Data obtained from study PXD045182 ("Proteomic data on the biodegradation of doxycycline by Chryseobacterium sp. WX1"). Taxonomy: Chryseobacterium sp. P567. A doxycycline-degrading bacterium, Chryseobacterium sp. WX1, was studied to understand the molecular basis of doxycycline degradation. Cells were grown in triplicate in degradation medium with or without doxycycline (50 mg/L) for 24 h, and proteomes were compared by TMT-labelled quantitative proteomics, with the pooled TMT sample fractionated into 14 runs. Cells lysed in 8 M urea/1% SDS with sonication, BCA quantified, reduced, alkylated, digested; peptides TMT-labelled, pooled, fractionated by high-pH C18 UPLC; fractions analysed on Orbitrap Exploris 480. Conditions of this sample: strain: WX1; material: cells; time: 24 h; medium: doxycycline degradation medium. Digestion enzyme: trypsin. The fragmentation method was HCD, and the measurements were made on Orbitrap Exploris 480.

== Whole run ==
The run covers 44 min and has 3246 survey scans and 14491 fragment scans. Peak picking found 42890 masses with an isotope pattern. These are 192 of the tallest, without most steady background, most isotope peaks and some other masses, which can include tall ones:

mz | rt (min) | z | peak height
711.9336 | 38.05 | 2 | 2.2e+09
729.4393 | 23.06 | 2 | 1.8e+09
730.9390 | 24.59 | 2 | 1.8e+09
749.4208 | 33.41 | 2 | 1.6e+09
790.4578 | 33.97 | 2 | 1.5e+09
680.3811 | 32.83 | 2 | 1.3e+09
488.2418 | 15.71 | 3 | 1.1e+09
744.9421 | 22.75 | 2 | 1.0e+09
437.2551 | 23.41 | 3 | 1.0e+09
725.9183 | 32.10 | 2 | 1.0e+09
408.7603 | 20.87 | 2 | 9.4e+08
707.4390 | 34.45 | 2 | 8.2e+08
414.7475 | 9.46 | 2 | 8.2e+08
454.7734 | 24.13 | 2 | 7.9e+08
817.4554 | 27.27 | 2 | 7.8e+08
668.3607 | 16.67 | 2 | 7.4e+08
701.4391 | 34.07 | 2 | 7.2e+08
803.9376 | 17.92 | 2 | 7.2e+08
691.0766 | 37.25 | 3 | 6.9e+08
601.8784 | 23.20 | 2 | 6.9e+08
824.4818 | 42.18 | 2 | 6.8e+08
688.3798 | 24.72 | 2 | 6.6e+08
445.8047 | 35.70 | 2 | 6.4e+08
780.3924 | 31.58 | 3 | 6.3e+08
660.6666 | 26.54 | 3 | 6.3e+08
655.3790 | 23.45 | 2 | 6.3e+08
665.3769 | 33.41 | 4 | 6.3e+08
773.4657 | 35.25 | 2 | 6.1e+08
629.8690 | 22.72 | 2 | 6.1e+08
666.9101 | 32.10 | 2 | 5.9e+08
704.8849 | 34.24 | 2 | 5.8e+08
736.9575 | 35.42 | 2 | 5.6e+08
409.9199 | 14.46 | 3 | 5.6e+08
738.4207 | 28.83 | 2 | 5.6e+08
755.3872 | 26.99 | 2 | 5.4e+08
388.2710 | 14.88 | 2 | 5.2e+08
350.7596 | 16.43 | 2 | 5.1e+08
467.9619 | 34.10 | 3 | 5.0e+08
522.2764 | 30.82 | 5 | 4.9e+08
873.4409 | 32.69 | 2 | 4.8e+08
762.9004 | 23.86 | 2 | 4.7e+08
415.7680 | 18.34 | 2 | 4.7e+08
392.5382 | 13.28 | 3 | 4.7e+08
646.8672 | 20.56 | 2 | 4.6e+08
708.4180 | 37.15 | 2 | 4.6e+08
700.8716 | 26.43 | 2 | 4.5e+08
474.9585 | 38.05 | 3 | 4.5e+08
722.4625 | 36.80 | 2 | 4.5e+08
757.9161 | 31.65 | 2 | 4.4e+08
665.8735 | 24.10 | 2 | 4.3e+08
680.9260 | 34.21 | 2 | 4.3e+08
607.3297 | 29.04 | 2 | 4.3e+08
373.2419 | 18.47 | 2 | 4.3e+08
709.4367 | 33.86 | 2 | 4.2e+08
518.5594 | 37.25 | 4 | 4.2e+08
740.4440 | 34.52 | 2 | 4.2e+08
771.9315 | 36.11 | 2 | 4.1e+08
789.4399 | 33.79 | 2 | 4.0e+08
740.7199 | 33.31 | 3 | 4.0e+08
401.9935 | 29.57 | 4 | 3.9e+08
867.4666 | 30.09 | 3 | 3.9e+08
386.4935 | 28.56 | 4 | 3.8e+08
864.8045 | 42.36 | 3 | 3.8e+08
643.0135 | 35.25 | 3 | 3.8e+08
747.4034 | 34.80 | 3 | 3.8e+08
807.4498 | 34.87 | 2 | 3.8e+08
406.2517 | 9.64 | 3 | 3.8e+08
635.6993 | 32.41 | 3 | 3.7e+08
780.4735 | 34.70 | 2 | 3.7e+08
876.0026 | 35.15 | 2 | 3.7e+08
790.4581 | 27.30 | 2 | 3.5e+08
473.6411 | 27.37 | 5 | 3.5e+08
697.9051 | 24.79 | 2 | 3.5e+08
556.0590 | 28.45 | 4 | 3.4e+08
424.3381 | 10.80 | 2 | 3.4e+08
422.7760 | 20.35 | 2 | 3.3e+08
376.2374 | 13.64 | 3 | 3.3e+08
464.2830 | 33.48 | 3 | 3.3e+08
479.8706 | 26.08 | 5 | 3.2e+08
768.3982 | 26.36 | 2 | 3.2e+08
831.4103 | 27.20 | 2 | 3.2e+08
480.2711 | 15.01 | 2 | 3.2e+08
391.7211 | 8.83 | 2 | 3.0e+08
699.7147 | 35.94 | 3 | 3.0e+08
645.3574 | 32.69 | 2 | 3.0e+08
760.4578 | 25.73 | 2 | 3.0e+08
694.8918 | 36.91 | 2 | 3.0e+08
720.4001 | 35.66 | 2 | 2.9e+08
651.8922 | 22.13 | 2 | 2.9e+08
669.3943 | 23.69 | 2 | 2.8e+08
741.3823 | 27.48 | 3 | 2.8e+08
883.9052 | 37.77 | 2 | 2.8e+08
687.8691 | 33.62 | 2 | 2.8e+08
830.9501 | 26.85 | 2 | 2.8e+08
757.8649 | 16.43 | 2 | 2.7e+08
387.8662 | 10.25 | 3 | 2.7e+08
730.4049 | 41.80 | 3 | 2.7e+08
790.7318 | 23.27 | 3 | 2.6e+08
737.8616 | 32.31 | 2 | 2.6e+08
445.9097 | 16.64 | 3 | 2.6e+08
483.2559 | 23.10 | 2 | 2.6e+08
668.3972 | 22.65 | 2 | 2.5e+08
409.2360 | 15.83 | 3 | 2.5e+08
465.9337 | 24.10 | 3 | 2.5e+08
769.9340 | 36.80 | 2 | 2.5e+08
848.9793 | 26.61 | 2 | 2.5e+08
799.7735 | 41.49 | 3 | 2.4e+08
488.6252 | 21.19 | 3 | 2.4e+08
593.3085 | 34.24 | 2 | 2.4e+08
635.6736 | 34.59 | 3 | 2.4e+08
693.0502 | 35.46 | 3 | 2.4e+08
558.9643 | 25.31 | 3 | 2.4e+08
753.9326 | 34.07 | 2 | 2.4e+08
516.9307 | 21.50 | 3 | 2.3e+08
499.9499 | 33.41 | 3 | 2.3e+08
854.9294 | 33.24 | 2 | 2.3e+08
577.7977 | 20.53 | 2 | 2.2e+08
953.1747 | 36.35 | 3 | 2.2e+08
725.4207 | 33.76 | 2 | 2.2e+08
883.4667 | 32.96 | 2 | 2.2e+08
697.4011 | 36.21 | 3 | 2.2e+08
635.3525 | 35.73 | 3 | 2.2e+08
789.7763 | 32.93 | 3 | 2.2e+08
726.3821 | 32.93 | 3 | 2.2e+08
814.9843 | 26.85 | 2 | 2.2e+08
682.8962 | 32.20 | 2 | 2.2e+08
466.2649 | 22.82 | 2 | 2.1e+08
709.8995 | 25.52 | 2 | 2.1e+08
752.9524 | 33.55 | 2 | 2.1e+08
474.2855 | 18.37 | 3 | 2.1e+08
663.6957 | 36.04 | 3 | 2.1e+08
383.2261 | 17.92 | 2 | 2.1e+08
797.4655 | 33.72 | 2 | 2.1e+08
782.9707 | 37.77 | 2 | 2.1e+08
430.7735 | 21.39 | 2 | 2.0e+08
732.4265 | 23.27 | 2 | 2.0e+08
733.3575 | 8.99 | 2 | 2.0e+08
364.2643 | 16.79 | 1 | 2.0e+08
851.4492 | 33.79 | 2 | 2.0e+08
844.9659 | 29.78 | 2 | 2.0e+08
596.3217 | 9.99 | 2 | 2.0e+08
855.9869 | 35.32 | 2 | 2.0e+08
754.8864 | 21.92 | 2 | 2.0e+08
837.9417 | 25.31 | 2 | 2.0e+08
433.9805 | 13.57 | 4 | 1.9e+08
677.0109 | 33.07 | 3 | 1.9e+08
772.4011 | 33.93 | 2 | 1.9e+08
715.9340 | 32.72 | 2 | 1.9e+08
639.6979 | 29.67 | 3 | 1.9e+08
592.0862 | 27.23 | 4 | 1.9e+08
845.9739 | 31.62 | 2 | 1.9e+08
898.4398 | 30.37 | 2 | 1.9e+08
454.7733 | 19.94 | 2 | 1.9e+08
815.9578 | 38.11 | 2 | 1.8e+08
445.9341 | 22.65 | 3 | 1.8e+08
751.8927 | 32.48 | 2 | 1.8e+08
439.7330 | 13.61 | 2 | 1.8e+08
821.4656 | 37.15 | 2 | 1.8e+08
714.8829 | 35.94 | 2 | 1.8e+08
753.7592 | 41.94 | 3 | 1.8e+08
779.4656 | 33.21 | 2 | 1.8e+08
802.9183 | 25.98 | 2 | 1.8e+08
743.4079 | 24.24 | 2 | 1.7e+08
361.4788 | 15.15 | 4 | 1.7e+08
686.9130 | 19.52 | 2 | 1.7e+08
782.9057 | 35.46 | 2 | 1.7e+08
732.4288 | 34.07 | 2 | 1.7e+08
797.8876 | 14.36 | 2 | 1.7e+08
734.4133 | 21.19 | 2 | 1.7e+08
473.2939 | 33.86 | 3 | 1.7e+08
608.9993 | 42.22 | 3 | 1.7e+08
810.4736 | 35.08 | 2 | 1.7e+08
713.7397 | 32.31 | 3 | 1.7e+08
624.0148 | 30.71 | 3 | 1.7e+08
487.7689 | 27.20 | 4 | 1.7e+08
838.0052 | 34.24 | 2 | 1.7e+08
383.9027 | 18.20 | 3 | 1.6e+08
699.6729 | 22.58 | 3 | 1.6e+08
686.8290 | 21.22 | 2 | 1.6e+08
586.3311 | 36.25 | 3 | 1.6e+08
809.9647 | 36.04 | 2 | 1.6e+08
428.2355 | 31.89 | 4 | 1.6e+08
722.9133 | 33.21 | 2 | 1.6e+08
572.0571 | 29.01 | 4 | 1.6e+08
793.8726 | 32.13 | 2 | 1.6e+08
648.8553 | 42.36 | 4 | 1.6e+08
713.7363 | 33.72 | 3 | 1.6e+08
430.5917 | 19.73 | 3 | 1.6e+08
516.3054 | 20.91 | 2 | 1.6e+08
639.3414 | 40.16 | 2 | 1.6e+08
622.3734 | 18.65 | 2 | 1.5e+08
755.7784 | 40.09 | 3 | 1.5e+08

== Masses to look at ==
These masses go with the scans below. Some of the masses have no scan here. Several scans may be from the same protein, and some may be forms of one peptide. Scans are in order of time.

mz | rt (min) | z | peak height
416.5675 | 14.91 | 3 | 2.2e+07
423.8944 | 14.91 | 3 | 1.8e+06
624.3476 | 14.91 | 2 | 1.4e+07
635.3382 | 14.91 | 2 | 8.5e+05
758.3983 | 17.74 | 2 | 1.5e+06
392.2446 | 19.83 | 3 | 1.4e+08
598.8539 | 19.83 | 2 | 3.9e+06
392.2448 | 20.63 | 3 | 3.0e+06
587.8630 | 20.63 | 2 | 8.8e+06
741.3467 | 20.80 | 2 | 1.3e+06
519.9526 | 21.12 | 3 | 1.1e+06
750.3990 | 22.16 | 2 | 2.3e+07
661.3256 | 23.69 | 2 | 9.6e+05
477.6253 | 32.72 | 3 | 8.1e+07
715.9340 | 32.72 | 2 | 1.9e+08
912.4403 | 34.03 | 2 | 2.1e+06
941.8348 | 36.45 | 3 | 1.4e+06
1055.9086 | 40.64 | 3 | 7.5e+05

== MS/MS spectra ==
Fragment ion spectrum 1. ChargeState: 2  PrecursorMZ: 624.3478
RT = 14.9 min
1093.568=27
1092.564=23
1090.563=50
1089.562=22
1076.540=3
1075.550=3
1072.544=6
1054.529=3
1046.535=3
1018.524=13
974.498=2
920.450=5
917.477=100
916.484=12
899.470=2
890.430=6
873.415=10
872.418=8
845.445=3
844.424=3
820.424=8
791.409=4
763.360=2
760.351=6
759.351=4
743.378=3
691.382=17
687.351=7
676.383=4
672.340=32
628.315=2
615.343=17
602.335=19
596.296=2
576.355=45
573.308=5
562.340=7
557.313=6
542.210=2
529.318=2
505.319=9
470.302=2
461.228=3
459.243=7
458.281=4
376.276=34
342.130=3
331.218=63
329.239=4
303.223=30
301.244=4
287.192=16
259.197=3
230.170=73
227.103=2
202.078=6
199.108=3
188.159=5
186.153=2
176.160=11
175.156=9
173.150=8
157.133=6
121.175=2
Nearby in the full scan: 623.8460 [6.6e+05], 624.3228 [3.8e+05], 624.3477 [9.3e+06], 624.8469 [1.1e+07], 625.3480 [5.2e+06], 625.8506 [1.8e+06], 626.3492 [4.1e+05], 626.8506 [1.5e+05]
Assignments: 199.11 = int PE-CO | 227.10 = int PE | 230.17 = cleaved tag | 303.22 = a_1+ | 331.22 = b_1+ | 342.13 = int PED | 376.28 = y_1+ | 459.24 = y_6++ | 505.32 = y_2+ | 529.32 = a_3+ | 542.21 = int PEDAE | 557.31 = b_3+ | 576.36 = y_3+ | 615.34 = precursor-H2O++ | 672.34 = b_4+ | 691.38 = y_4+ | 743.38 = b_5+ | 820.42 = y_5+ | 844.42 = a_6+ | 872.42 = b_6+ | 899.47 = y_6-H2O+ | 917.48 = y_6+
First choice: (tmt)-TPEDAEK(tmt)
Confidence: very high
Alternative assignments: -

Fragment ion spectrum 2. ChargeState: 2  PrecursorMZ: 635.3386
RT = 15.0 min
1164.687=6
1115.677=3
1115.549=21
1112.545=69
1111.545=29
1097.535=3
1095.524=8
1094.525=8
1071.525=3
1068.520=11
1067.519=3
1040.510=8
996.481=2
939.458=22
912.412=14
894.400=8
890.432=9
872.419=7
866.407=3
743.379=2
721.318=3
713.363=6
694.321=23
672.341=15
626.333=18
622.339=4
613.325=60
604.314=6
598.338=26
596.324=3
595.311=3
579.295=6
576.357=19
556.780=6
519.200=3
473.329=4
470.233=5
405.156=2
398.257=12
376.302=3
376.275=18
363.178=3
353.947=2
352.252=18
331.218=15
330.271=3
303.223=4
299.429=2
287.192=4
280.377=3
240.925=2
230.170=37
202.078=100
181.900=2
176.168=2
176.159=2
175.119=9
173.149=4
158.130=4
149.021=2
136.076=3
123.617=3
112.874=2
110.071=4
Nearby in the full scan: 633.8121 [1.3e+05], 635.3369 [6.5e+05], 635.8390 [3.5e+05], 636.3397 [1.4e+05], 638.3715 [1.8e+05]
Compared with scan 1, this peptide measures about 21.98 Da heavier. Shared peaks include that scan's b_1+, b_4+, b_5+ and y_1+. Shifted by that mass, divided by the ion's charge: that scan's b_6+ to 894.40, y_3+ to 598.34, y_4+ to 713.36, y_6+ to 939.46, y_6++ to 470.23.
Assignments: 230.17 = cleaved tag | 303.22 = a_1+ | 331.22 = b_1+ | 376.28 = y_1+ | 470.23 = y_6++ | 598.34 = y_3+ | 626.33 = precursor-H2O++ | 672.34 = b_4+ | 713.36 = y_4+ | 743.38 = b_5+ | 866.41 = a_6+ | 894.40 = b_6+ | 939.46 = y_6+
First choice: (tmt)-TPEDAEK(tmt), carrying a sodium ion in place of a proton (+21.982 Da) at an undetermined site
Confidence: high
Alternative assignments: -

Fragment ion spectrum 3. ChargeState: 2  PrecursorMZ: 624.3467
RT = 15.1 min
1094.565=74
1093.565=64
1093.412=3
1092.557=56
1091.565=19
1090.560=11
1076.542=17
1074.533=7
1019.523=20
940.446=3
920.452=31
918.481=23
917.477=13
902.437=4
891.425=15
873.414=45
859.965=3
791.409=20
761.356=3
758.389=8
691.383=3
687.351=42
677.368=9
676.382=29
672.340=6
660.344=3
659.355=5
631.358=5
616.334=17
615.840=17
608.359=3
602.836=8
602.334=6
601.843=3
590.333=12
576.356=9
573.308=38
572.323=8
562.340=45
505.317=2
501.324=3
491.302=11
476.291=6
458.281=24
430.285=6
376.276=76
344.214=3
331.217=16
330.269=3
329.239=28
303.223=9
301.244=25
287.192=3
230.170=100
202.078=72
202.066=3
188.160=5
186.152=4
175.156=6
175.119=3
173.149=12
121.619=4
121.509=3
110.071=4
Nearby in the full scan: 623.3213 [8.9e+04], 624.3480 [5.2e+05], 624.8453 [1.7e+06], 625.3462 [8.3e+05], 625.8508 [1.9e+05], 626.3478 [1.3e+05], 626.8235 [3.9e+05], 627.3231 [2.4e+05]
Same precursor as scan 1 and at about the same time. The peaks in common include scan 1's b_1+, b_4+, y_1+, y_2+, y_3+, y_4+ and y_6+.
Assignments: 230.17 = cleaved tag | 303.22 = a_1+ | 331.22 = b_1+ | 376.28 = y_1+ | 505.32 = y_2+ | 576.36 = y_3+ | 615.84 = precursor-NH3++ | 672.34 = b_4+ | 691.38 = y_4+ | 917.48 = y_6+
First choice: (tmt)-TPEDAEK(tmt)
Confidence: high
Alternative assignments: -

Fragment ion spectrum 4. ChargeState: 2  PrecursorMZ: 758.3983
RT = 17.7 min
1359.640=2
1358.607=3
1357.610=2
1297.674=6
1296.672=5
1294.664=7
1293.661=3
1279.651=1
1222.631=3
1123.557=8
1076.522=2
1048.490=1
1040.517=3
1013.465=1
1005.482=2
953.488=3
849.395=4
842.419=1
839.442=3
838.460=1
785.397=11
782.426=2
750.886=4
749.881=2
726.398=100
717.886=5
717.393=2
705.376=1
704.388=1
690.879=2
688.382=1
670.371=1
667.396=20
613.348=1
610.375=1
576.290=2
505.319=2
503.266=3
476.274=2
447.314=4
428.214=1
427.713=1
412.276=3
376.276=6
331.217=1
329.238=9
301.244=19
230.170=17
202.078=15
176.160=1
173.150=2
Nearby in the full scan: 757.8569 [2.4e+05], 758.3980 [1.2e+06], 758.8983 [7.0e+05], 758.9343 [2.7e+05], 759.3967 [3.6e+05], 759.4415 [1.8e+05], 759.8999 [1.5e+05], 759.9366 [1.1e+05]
Assignments: 230.17 = cleaved tag | 301.24 = a_1+ | 329.24 = b_1+ | 376.28 = y_1+ | 412.28 = b_2-CH4SO+ | 447.31 = y_2+ | 476.27 = b_2+ | 610.38 = y_3+ | 613.35 = b_4-CH4SO+ | 667.40 = y_4+ | 670.37 = b_5-CH4SO+ | 726.40 = precursor-CH4SO++ | 749.88 = precursor-NH3++ | 782.43 = y_5+ | 785.40 = b_6-CH4SO+ | 839.44 = y_6+ | 842.42 = b_7-CH4SO+ | 849.40 = b_6+ | 953.49 = y_7+ | 1005.48 = b_8-CH4SO+ | 1040.52 = y_8+ | 1076.52 = b_9-CH4SO+ | 1123.56 = y_9-CH4SO+
First choice: (tmt)-VM(ox)SNGN(deam)GYAK(tmt)
Confidence: very high
Alternative assignments: -

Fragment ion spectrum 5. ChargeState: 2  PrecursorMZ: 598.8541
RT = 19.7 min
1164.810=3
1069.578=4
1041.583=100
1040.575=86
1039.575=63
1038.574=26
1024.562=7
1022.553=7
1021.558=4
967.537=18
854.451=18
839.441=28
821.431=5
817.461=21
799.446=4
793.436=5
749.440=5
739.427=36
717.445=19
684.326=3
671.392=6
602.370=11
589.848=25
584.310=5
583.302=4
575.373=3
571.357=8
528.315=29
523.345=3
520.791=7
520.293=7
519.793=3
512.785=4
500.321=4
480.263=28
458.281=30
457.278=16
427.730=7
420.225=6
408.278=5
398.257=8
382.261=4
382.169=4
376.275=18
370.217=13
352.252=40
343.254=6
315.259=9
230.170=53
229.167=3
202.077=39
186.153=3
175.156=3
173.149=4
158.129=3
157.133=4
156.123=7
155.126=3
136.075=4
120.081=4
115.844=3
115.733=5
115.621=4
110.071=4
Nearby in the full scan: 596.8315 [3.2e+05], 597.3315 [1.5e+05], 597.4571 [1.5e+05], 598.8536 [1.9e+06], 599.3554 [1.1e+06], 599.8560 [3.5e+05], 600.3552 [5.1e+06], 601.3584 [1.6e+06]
Assignments: -
First choice: no confident match

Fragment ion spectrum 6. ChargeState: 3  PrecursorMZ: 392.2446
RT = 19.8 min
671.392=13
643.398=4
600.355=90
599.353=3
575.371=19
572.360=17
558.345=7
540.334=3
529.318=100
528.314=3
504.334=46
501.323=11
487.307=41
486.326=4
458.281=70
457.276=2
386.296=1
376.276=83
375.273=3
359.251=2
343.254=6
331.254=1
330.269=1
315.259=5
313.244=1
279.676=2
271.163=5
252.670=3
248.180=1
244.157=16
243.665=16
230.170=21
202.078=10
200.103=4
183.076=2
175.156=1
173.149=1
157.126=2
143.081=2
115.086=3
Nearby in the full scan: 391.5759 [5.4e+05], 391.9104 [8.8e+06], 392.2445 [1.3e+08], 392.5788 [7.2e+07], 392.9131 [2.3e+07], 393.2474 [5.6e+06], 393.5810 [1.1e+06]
Assignments: 115.09 = int AA-CO | 143.08 = int AA | 200.10 = int AQ | 230.17 = cleaved tag | 244.16 = y_2-NH3++ | 252.67 = y_2++ | 279.68 = y_3-NH3++ | 315.26 = a_1+ | 343.25 = b_1+ | 359.25 = y_1-NH3+ | 376.28 = y_1+ | 458.28 = b_2+ | 486.33 = y_2-H2O+ | 487.31 = y_2-NH3+ | 501.32 = a_3+ | 504.33 = y_2+ | 529.32 = b_3+ | 558.35 = y_3-NH3+ | 572.36 = a_4+ | 575.37 = y_3+ | 600.36 = b_4+ | 643.40 = a_5+ | 671.39 = b_5+
First choice: (tmt)-IDAAAQK(tmt)
Confidence: very high
Alternative assignments: -

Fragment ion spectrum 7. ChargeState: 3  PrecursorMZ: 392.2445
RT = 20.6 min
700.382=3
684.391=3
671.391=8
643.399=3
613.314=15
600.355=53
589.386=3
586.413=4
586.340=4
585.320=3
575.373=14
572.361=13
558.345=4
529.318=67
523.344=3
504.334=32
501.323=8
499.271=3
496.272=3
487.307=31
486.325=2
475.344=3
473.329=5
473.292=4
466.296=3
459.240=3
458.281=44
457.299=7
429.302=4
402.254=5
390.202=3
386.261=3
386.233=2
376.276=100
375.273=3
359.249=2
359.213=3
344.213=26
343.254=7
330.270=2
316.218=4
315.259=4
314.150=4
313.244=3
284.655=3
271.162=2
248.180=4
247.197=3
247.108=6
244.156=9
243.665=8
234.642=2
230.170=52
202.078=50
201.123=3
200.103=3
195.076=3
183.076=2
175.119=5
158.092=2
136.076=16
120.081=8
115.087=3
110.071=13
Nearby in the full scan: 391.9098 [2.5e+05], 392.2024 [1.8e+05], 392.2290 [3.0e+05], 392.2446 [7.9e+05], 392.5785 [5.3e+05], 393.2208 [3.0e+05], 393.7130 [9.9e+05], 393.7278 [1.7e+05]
Same precursor as scan 6. Recurring here: that scan's b_1+, b_2+, b_3+, b_4+, b_5+, y_1+, y_2+ and y_3+.
Assignments: 200.10 = int AQ | 230.17 = cleaved tag | 244.16 = y_2-NH3++ | 315.26 = a_1+ | 343.25 = b_1+ | 359.25 = y_1-NH3+ | 376.28 = y_1+ | 458.28 = b_2+ | 486.33 = y_2-H2O+ | 487.31 = y_2-NH3+ | 501.32 = a_3+ | 504.33 = y_2+ | 529.32 = b_3+ | 558.35 = y_3-NH3+ | 572.36 = a_4+ | 575.37 = y_3+ | 600.36 = b_4+ | 643.40 = a_5+ | 671.39 = b_5+
First choice: (tmt)-IDAAAQK(tmt)
Confidence: very high
Alternative assignments: -

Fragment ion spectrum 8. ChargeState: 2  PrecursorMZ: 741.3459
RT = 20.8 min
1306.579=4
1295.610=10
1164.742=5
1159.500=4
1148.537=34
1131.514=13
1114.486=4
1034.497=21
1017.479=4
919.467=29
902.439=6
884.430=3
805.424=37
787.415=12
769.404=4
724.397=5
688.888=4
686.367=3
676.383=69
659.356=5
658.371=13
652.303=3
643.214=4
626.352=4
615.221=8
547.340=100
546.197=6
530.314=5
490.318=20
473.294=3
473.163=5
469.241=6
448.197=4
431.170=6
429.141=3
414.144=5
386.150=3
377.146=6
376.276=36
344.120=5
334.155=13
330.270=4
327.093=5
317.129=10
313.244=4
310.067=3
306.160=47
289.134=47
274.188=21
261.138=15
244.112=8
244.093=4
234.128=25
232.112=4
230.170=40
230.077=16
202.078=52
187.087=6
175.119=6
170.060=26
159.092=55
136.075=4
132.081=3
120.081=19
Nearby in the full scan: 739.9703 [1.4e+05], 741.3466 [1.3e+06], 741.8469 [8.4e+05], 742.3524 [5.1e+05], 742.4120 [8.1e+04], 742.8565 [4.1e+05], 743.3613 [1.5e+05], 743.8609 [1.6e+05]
Assignments: 120.08 = imm. F | 159.09 = imm. W | 230.08 = int ND | 230.17 = cleaved tag | 244.09 = int NE | 306.16 = a_2+ | 334.16 = b_2+ | 344.12 = int NDN | 376.28 = y_1+ | 377.15 = int FND | 431.17 = b_3-NH3+ | 448.20 = b_3+ | 473.16 = int NDNE | 473.29 = y_2-NH3+ | 490.32 = y_2+ | 530.31 = y_3-NH3+ | 546.20 = b_4-NH3+ | 547.34 = y_3+ | 658.37 = y_4-H2O+ | 659.36 = y_4-NH3+ | 676.38 = y_4+ | 787.42 = y_5-H2O+ | 805.42 = y_5+ | 902.44 = y_6-NH3+ | 919.47 = y_6+ | 1034.50 = y_7+ | 1131.51 = y_8-NH3+ | 1148.54 = y_8+ | 1295.61 = y_9+
First choice: WFNDNEEGNK(tmt)
Confidence: very high
Alternative assignments: -

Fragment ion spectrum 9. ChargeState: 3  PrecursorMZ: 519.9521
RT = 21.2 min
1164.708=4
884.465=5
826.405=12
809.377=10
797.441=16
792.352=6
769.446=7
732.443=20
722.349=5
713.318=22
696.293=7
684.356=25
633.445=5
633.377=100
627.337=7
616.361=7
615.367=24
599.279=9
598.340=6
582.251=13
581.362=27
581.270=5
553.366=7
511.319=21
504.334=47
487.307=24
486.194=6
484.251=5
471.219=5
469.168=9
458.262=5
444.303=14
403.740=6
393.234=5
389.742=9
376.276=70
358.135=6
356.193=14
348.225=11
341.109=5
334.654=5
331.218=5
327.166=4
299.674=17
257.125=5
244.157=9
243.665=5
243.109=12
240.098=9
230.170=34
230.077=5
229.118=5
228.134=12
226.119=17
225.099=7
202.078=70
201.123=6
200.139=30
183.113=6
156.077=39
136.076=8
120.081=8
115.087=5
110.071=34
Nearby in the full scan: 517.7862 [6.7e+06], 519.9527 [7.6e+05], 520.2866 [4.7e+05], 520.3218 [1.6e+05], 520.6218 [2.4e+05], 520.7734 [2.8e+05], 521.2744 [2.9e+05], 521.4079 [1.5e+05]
Assignments: 200.14 = a_2+ | 201.12 = int VE-CO | 228.13 = b_2+ | 229.12 = int VE | 230.08 = int DN | 230.17 = cleaved tag | 244.16 = y_2-NH3++ | 257.13 = int QQ | 356.19 = b_3+ | 358.14 = int QDN | 376.28 = y_1+ | 471.22 = int QDNL | 484.25 = b_4+ | 486.19 = int QQDN | 487.31 = y_2-NH3+ | 504.33 = y_2+ | 581.27 = b_5-H2O+ | 582.25 = b_5-NH3+ | 599.28 = b_5+ | 615.37 = y_3-H2O+ | 633.38 = y_3+ | 696.29 = b_6-NH3+ | 713.32 = b_6+ | 732.44 = y_4+ | 809.38 = b_7-NH3+ | 826.41 = b_7+
First choice: NLQQDNLVEQK(tmt)
Confidence: very high
Alternative assignments: -

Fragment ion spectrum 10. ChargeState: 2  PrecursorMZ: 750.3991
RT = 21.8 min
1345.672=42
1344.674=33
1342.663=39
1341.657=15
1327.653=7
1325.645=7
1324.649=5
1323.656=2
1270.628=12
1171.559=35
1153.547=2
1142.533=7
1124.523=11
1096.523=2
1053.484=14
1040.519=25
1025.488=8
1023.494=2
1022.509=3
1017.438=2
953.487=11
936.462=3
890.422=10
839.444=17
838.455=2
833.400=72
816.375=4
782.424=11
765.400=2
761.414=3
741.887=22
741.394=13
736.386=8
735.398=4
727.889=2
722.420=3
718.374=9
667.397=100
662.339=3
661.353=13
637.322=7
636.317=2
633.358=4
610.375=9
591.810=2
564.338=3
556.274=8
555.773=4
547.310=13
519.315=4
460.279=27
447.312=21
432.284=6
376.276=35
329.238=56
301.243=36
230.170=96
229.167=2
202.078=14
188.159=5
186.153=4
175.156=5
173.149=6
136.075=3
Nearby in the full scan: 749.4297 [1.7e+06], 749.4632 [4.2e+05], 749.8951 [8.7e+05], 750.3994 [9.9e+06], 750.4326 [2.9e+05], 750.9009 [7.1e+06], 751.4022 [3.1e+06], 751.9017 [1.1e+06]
Against scan 4, the neutral mass is about 16.00 Da lighter. Shared peaks include scan 4's y_1+, y_2+, y_3+, y_4+, y_5+, y_6+, y_7+ and y_8+. Moved by the same mass: that scan's b_2+ to 460.28, b_6+ to 833.40.
Assignments: 136.08 = imm. Y | 230.17 = cleaved tag | 301.24 = a_1+ | 329.24 = b_1+ | 376.28 = y_1+ | 432.28 = a_2+ | 447.31 = y_2+ | 460.28 = b_2+ | 519.32 = a_3+ | 547.31 = b_3+ | 610.38 = y_3+ | 633.36 = a_4+ | 661.35 = b_4+ | 667.40 = y_4+ | 718.37 = b_5+ | 741.39 = precursor-H2O++ | 741.89 = precursor-NH3++ | 765.40 = y_5-NH3+ | 782.42 = y_5+ | 816.38 = b_6-NH3+ | 833.40 = b_6+ | 839.44 = y_6+ | 890.42 = b_7+ | 936.46 = y_7-NH3+ | 953.49 = y_7+ | 1022.51 = y_8-H2O+ | 1023.49 = y_8-NH3+ | 1025.49 = a_8+ | 1040.52 = y_8+ | 1053.48 = b_8+ | 1096.52 = a_9+ | 1124.52 = b_9+ | 1153.55 = y_9-H2O+ | 1171.56 = y_9+
First choice: (tmt)-VMSNGN(deam)GYAK(tmt)
Confidence: very high
Alternative assignments: -

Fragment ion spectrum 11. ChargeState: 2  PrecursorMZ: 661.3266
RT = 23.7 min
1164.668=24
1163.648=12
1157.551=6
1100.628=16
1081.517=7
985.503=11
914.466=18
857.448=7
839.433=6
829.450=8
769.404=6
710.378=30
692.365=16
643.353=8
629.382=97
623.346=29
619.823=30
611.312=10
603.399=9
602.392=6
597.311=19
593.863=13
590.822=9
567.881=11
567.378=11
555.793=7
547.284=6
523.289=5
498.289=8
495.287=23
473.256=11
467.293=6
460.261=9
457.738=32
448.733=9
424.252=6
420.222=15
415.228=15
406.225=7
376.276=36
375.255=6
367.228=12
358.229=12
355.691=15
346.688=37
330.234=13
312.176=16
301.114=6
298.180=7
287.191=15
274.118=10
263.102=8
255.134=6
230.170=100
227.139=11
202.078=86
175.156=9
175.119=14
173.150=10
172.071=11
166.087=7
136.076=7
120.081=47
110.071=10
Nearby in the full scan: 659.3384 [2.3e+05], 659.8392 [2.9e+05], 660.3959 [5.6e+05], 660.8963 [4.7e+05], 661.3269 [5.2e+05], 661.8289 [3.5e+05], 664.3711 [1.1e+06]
Assignments: 110.07 = imm. H | 120.08 = imm. F | 166.09 = y_1+ | 230.17 = cleaved tag | 263.10 = y_2-NH3+ | 346.69 = b_5-H2O++ | 355.69 = b_5++ | 367.23 = b_1+ | 420.22 = b_6-H2O++ | 424.25 = b_2+ | 448.73 = b_7-H2O++ | 457.74 = b_7++ | 467.29 = a_3+ | 495.29 = b_3+ | 623.35 = b_4+ | 692.37 = b_5-H2O+ | 710.38 = b_5+ | 829.45 = a_6+ | 839.43 = b_6-H2O+ | 857.45 = b_6+ | 914.47 = b_7+ | 985.50 = b_8+
First choice: (tmt)-HGAQSFGAGNF
Confidence: very high
Alternative assignments: -

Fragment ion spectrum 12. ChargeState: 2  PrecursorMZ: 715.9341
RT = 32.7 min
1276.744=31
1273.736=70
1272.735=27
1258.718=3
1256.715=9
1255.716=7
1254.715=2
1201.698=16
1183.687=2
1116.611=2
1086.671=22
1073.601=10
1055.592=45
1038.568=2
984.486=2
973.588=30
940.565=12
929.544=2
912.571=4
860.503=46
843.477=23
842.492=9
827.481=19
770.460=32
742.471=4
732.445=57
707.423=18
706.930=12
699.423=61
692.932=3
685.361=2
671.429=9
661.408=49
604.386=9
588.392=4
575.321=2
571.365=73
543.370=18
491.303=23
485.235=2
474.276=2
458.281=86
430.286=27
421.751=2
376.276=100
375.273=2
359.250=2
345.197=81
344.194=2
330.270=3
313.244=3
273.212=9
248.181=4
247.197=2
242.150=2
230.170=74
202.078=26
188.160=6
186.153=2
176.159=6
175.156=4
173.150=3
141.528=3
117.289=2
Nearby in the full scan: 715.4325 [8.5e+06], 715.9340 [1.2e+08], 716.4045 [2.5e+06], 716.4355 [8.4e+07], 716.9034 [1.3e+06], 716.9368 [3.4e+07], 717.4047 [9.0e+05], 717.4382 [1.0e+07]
Assignments: 230.17 = cleaved tag | 242.15 = int IQ | 345.20 = b_1+ | 359.25 = y_1-NH3+ | 376.28 = y_1+ | 421.75 = y_6-H2O++ | 430.29 = a_2+ | 458.28 = b_2+ | 474.28 = y_2-NH3+ | 491.30 = y_2+ | 543.37 = a_3+ | 571.37 = b_3+ | 604.39 = y_3+ | 661.41 = y_4+ | 671.43 = a_4+ | 699.42 = b_4+ | 706.93 = precursor-H2O++ | 707.42 = precursor-NH3++ | 732.45 = y_5+ | 770.46 = b_5+ | 827.48 = b_6+ | 842.49 = y_6-H2O+ | 843.48 = y_6-NH3+ | 860.50 = y_6+ | 912.57 = a_7+ | 940.57 = b_7+ | 973.59 = y_7+ | 1038.57 = b_8-NH3+ | 1055.59 = b_8+ | 1086.67 = y_8+
First choice: (tmt)-DLIQAGLDK(tmt)
Confidence: very high
Alternative assignments: -

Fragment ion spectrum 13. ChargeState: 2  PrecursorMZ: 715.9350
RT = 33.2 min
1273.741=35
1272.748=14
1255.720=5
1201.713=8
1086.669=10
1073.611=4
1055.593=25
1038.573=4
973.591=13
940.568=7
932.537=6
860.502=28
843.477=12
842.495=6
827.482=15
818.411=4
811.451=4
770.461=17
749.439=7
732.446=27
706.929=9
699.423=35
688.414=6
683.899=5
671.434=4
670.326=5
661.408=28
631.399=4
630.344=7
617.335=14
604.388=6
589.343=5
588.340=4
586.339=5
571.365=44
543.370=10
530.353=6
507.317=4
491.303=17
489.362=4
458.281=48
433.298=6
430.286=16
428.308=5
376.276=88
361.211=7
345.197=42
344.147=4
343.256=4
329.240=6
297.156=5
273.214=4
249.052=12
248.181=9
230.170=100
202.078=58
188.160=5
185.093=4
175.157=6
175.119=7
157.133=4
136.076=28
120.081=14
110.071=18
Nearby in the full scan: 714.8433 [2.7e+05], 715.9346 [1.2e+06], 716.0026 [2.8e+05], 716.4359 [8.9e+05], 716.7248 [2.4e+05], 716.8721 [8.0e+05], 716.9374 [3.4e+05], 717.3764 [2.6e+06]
The same precursor as scan 12. The peaks in common include scan 12's y_1+, y_2+, y_3+, y_4+, y_5+, y_6+, y_7+ and y_8+.
Assignments: 230.17 = cleaved tag | 345.20 = b_1+ | 376.28 = y_1+ | 430.29 = a_2+ | 458.28 = b_2+ | 491.30 = y_2+ | 543.37 = a_3+ | 571.37 = b_3+ | 604.39 = y_3+ | 661.41 = y_4+ | 671.43 = a_4+ | 699.42 = b_4+ | 706.93 = precursor-H2O++ | 732.45 = y_5+ | 770.46 = b_5+ | 827.48 = b_6+ | 842.50 = y_6-H2O+ | 843.48 = y_6-NH3+ | 860.50 = y_6+ | 940.57 = b_7+ | 973.59 = y_7+ | 1038.57 = b_8-NH3+ | 1055.59 = b_8+ | 1086.67 = y_8+
First choice: (tmt)-DLIQAGLDK(tmt)
Confidence: very high
Alternative assignments: -

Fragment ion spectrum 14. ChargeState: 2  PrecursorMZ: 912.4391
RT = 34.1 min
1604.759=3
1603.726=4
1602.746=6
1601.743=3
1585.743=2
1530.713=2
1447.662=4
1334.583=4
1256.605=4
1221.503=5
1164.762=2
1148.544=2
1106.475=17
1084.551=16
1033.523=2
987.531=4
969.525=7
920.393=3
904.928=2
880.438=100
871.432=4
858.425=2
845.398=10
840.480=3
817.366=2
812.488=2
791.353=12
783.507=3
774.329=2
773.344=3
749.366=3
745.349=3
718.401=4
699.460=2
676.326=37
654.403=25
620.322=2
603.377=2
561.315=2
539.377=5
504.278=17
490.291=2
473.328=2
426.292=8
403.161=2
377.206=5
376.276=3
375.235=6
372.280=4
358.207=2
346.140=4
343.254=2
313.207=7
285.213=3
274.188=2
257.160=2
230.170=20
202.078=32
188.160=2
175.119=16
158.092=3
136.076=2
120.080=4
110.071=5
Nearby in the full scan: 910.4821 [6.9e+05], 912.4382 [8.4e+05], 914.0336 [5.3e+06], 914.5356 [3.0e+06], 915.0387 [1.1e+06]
Assignments: 158.09 = y_1-NH3+ | 175.12 = y_1+ | 230.17 = cleaved tag | 257.16 = y_2-NH3+ | 274.19 = y_2+ | 358.21 = y_3-NH3+ | 375.24 = y_3+ | 377.21 = b_1+ | 426.29 = b_2-CH4SO+ | 490.29 = b_2+ | 504.28 = y_4+ | 539.38 = b_3-CH4SO+ | 603.38 = b_3+ | 654.40 = b_4-CH4SO+ | 676.33 = y_6+ | 718.40 = b_4+ | 773.34 = y_7-H2O+ | 774.33 = y_7-NH3+ | 791.35 = y_7+ | 840.48 = b_5-CH4SO+ | 880.44 = precursor-CH4SO++ | 920.39 = y_8+ | 969.53 = b_6-CH4SO+ | 1033.52 = b_6+ | 1084.55 = b_7-CH4SO+ | 1106.48 = y_9+ | 1148.54 = b_7+ | 1221.50 = y_10+ | 1256.61 = b_9-CH4SO+ | 1334.58 = y_11+ | 1447.66 = y_12+
First choice: (tmt)-M(ox)LLDWEN(deam)GDETVR
Confidence: very high
Alternative assignments: -

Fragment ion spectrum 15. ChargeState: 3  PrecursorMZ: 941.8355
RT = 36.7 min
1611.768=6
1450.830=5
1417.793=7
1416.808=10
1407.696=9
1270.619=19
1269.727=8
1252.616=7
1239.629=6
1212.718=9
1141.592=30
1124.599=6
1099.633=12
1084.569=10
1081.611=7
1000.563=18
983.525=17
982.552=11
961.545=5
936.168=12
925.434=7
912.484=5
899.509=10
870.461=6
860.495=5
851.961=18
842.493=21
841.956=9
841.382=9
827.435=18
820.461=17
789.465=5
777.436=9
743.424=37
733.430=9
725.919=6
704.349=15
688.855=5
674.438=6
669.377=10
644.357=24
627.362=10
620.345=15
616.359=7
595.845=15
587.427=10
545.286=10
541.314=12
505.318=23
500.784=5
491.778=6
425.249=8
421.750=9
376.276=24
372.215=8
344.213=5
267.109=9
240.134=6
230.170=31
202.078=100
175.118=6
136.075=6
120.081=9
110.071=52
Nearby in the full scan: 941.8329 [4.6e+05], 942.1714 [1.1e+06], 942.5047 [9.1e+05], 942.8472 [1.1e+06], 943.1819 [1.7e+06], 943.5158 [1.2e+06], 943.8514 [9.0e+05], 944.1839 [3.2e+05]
Assignments: 110.07 = imm. H | 120.08 = imm. F | 136.08 = imm. Y | 230.17 = cleaved tag | 267.11 = int HE | 344.21 = b_1+ | 376.28 = y_1+ | 505.32 = y_2+ | 545.29 = b_3+ | 616.36 = a_4+ | 620.35 = y_3+ | 644.36 = b_4+ | 704.35 = y_10++ | 733.43 = y_4+ | 743.42 = b_5+ | 777.44 = b_13++ | 820.46 = y_5+ | 827.44 = y_21+++ | 841.96 = b_14++ | 842.49 = b_6+ | 870.46 = b_15++ | 899.51 = b_7+ | 936.17 = precursor-NH3+++ | 982.55 = b_8-H2O+ | 983.53 = y_6+ | 1000.56 = b_8+ | 1081.61 = b_9-H2O+ | 1084.57 = y_7+ | 1099.63 = b_9+ | 1141.59 = y_8+ | 1212.72 = b_10+ | 1252.62 = y_9-H2O+ | 1269.73 = b_11+ | 1407.70 = y_10+ | 1416.81 = b_12+
First choice: (tmt)-NSNVVVGTVIGFHEGTYSIDEK(tmt)
Confidence: very high
Alternative assignments: -

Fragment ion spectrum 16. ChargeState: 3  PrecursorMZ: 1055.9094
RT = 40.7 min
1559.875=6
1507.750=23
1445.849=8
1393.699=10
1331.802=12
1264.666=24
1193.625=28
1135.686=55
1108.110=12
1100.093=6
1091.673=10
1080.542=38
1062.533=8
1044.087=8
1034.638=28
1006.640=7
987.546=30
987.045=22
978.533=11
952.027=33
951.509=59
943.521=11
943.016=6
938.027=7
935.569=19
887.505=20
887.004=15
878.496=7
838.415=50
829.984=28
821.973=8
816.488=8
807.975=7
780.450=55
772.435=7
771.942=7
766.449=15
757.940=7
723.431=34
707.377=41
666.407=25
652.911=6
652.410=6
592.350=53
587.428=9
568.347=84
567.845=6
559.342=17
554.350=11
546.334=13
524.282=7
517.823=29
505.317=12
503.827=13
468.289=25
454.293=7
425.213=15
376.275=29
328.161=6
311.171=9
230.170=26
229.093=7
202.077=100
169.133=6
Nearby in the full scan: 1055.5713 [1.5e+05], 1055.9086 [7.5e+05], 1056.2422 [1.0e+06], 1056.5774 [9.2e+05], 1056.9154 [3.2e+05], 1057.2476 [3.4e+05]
Assignments: 229.09 = int NN | 230.17 = cleaved tag | 311.17 = int PVN | 328.16 = int VNN | 376.28 = y_1+ | 425.21 = int PVNN | 468.29 = b_4++ | 505.32 = y_2+ | 517.82 = b_5++ | 524.28 = int PVNNV | 559.34 = b_6-H2O++ | 568.35 = b_6++ | 587.43 = b_1+ | 592.35 = y_3+ | 666.41 = b_8++ | 707.38 = y_4+ | 723.43 = b_9++ | 771.94 = b_10-NH3++ | 780.45 = b_10++ | 829.98 = b_11++ | 838.42 = y_5+ | 878.50 = b_12-NH3++ | 887.00 = b_12++ | 887.51 = b_12++ isotope | 935.57 = b_4+ | 943.02 = b_13-NH3++ | 943.52 = b_13-NH3++ isotope | 951.51 = y_6+ | 978.53 = b_14-NH3++ | 987.05 = b_14++ | 987.55 = b_14++ isotope | 1006.64 = a_5+ | 1034.64 = b_5+ | 1062.53 = y_7-H2O+ | 1080.54 = y_7+ | 1108.11 = b_16++ | 1135.69 = b_6+ | 1193.63 = y_8+ | 1264.67 = y_9+ | 1331.80 = b_8+ | 1393.70 = y_10+ | 1445.85 = b_9+ | 1507.75 = y_11+
First choice: (tmt)-K(tmt)GYQVTPVNNVNEALELMDSEK(tmt)
Confidence: very high
Alternative assignments: -

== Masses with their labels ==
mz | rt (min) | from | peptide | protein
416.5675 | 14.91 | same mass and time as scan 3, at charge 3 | (tmt)-TPEDAEK(tmt) | deoC
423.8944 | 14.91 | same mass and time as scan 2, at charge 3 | (tmt)-TPEDAEK(tmt) + a sodium ion in place of a proton (+21.982 Da) (site open) | deoC
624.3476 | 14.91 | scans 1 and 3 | (tmt)-TPEDAEK(tmt) | deoC
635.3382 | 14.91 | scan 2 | (tmt)-TPEDAEK(tmt) plus a sodium ion in place of a proton (+21.982 Da), site not determined | deoC
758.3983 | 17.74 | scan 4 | (tmt)-VM(ox)SNGN(deam)GYAK(tmt) | 4-hydroxyphenylpyruvate dioxygenase (A0A0N0ZX11)
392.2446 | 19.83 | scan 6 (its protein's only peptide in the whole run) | (tmt)-IDAAAQK(tmt) | YtxH domain-containing protein (A0A411DSD3) (rests on one peptide)
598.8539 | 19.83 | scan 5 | unassigned | -
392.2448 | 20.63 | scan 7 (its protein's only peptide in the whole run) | (tmt)-IDAAAQK(tmt) | YtxH domain-containing protein (A0A411DSD3) (rests on one peptide)
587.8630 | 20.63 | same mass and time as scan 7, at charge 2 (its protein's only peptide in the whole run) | (tmt)-IDAAAQK(tmt) | YtxH domain-containing protein (A0A411DSD3) (rests on one peptide)
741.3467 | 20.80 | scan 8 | WFNDNEEGNK(tmt) | PglZ domain-containing protein (A0A411DJM0)
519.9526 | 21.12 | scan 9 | NLQQDNLVEQK(tmt) | PglZ domain-containing protein (A0A411DJM0)
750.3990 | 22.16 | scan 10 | (tmt)-VMSNGN(deam)GYAK(tmt) | 4-hydroxyphenylpyruvate dioxygenase (A0A0N0ZX11)
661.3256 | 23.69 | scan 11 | (tmt)-HGAQSFGAGNF | 4-hydroxyphenylpyruvate dioxygenase (A0A0N0ZX11)
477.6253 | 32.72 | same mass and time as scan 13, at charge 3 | (tmt)-DLIQAGLDK(tmt) | argS
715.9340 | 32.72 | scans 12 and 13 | (tmt)-DLIQAGLDK(tmt) | argS
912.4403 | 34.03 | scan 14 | (tmt)-M(ox)LLDWEN(deam)GDETVR | argS
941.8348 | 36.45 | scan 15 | (tmt)-NSNVVVGTVIGFHEGTYSIDEK(tmt) | deoC
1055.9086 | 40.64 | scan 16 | (tmt)-K(tmt)GYQVTPVNNVNEALELMDSEK(tmt) | PglZ domain-containing protein (A0A411DJM0)

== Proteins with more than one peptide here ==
- Scans 1, 2, 3 and 15: 2 peptides of Deoxyribose-phosphate aldolase (deoC, A0A411DKG5, Chryseobacterium indologenes). These scans cover residues 62-83 and 214-220 of its 247 residues.
- Scans 4, 10 and 11: 2 peptides of 4-hydroxyphenylpyruvate dioxygenase (AOB46_15950, A0A0N0ZX11, Chryseobacterium indologenes). These scans cover residues 226-235 and 349-359 of its 376 residues.
- Scans 8, 9 and 16: 3 peptides of PglZ domain-containing protein (EU348_04975, A0A411DJM0, Chryseobacterium indologenes). These scans cover residues 25-46, 117-127 and 291-300 of its 514 residues.
- Scans 12, 13 and 14: 2 peptides of Arginine--tRNA ligase (argS, A0A411DKF6, Chryseobacterium indologenes). These scans cover residues 231-243 and 283-291 of its 586 residues.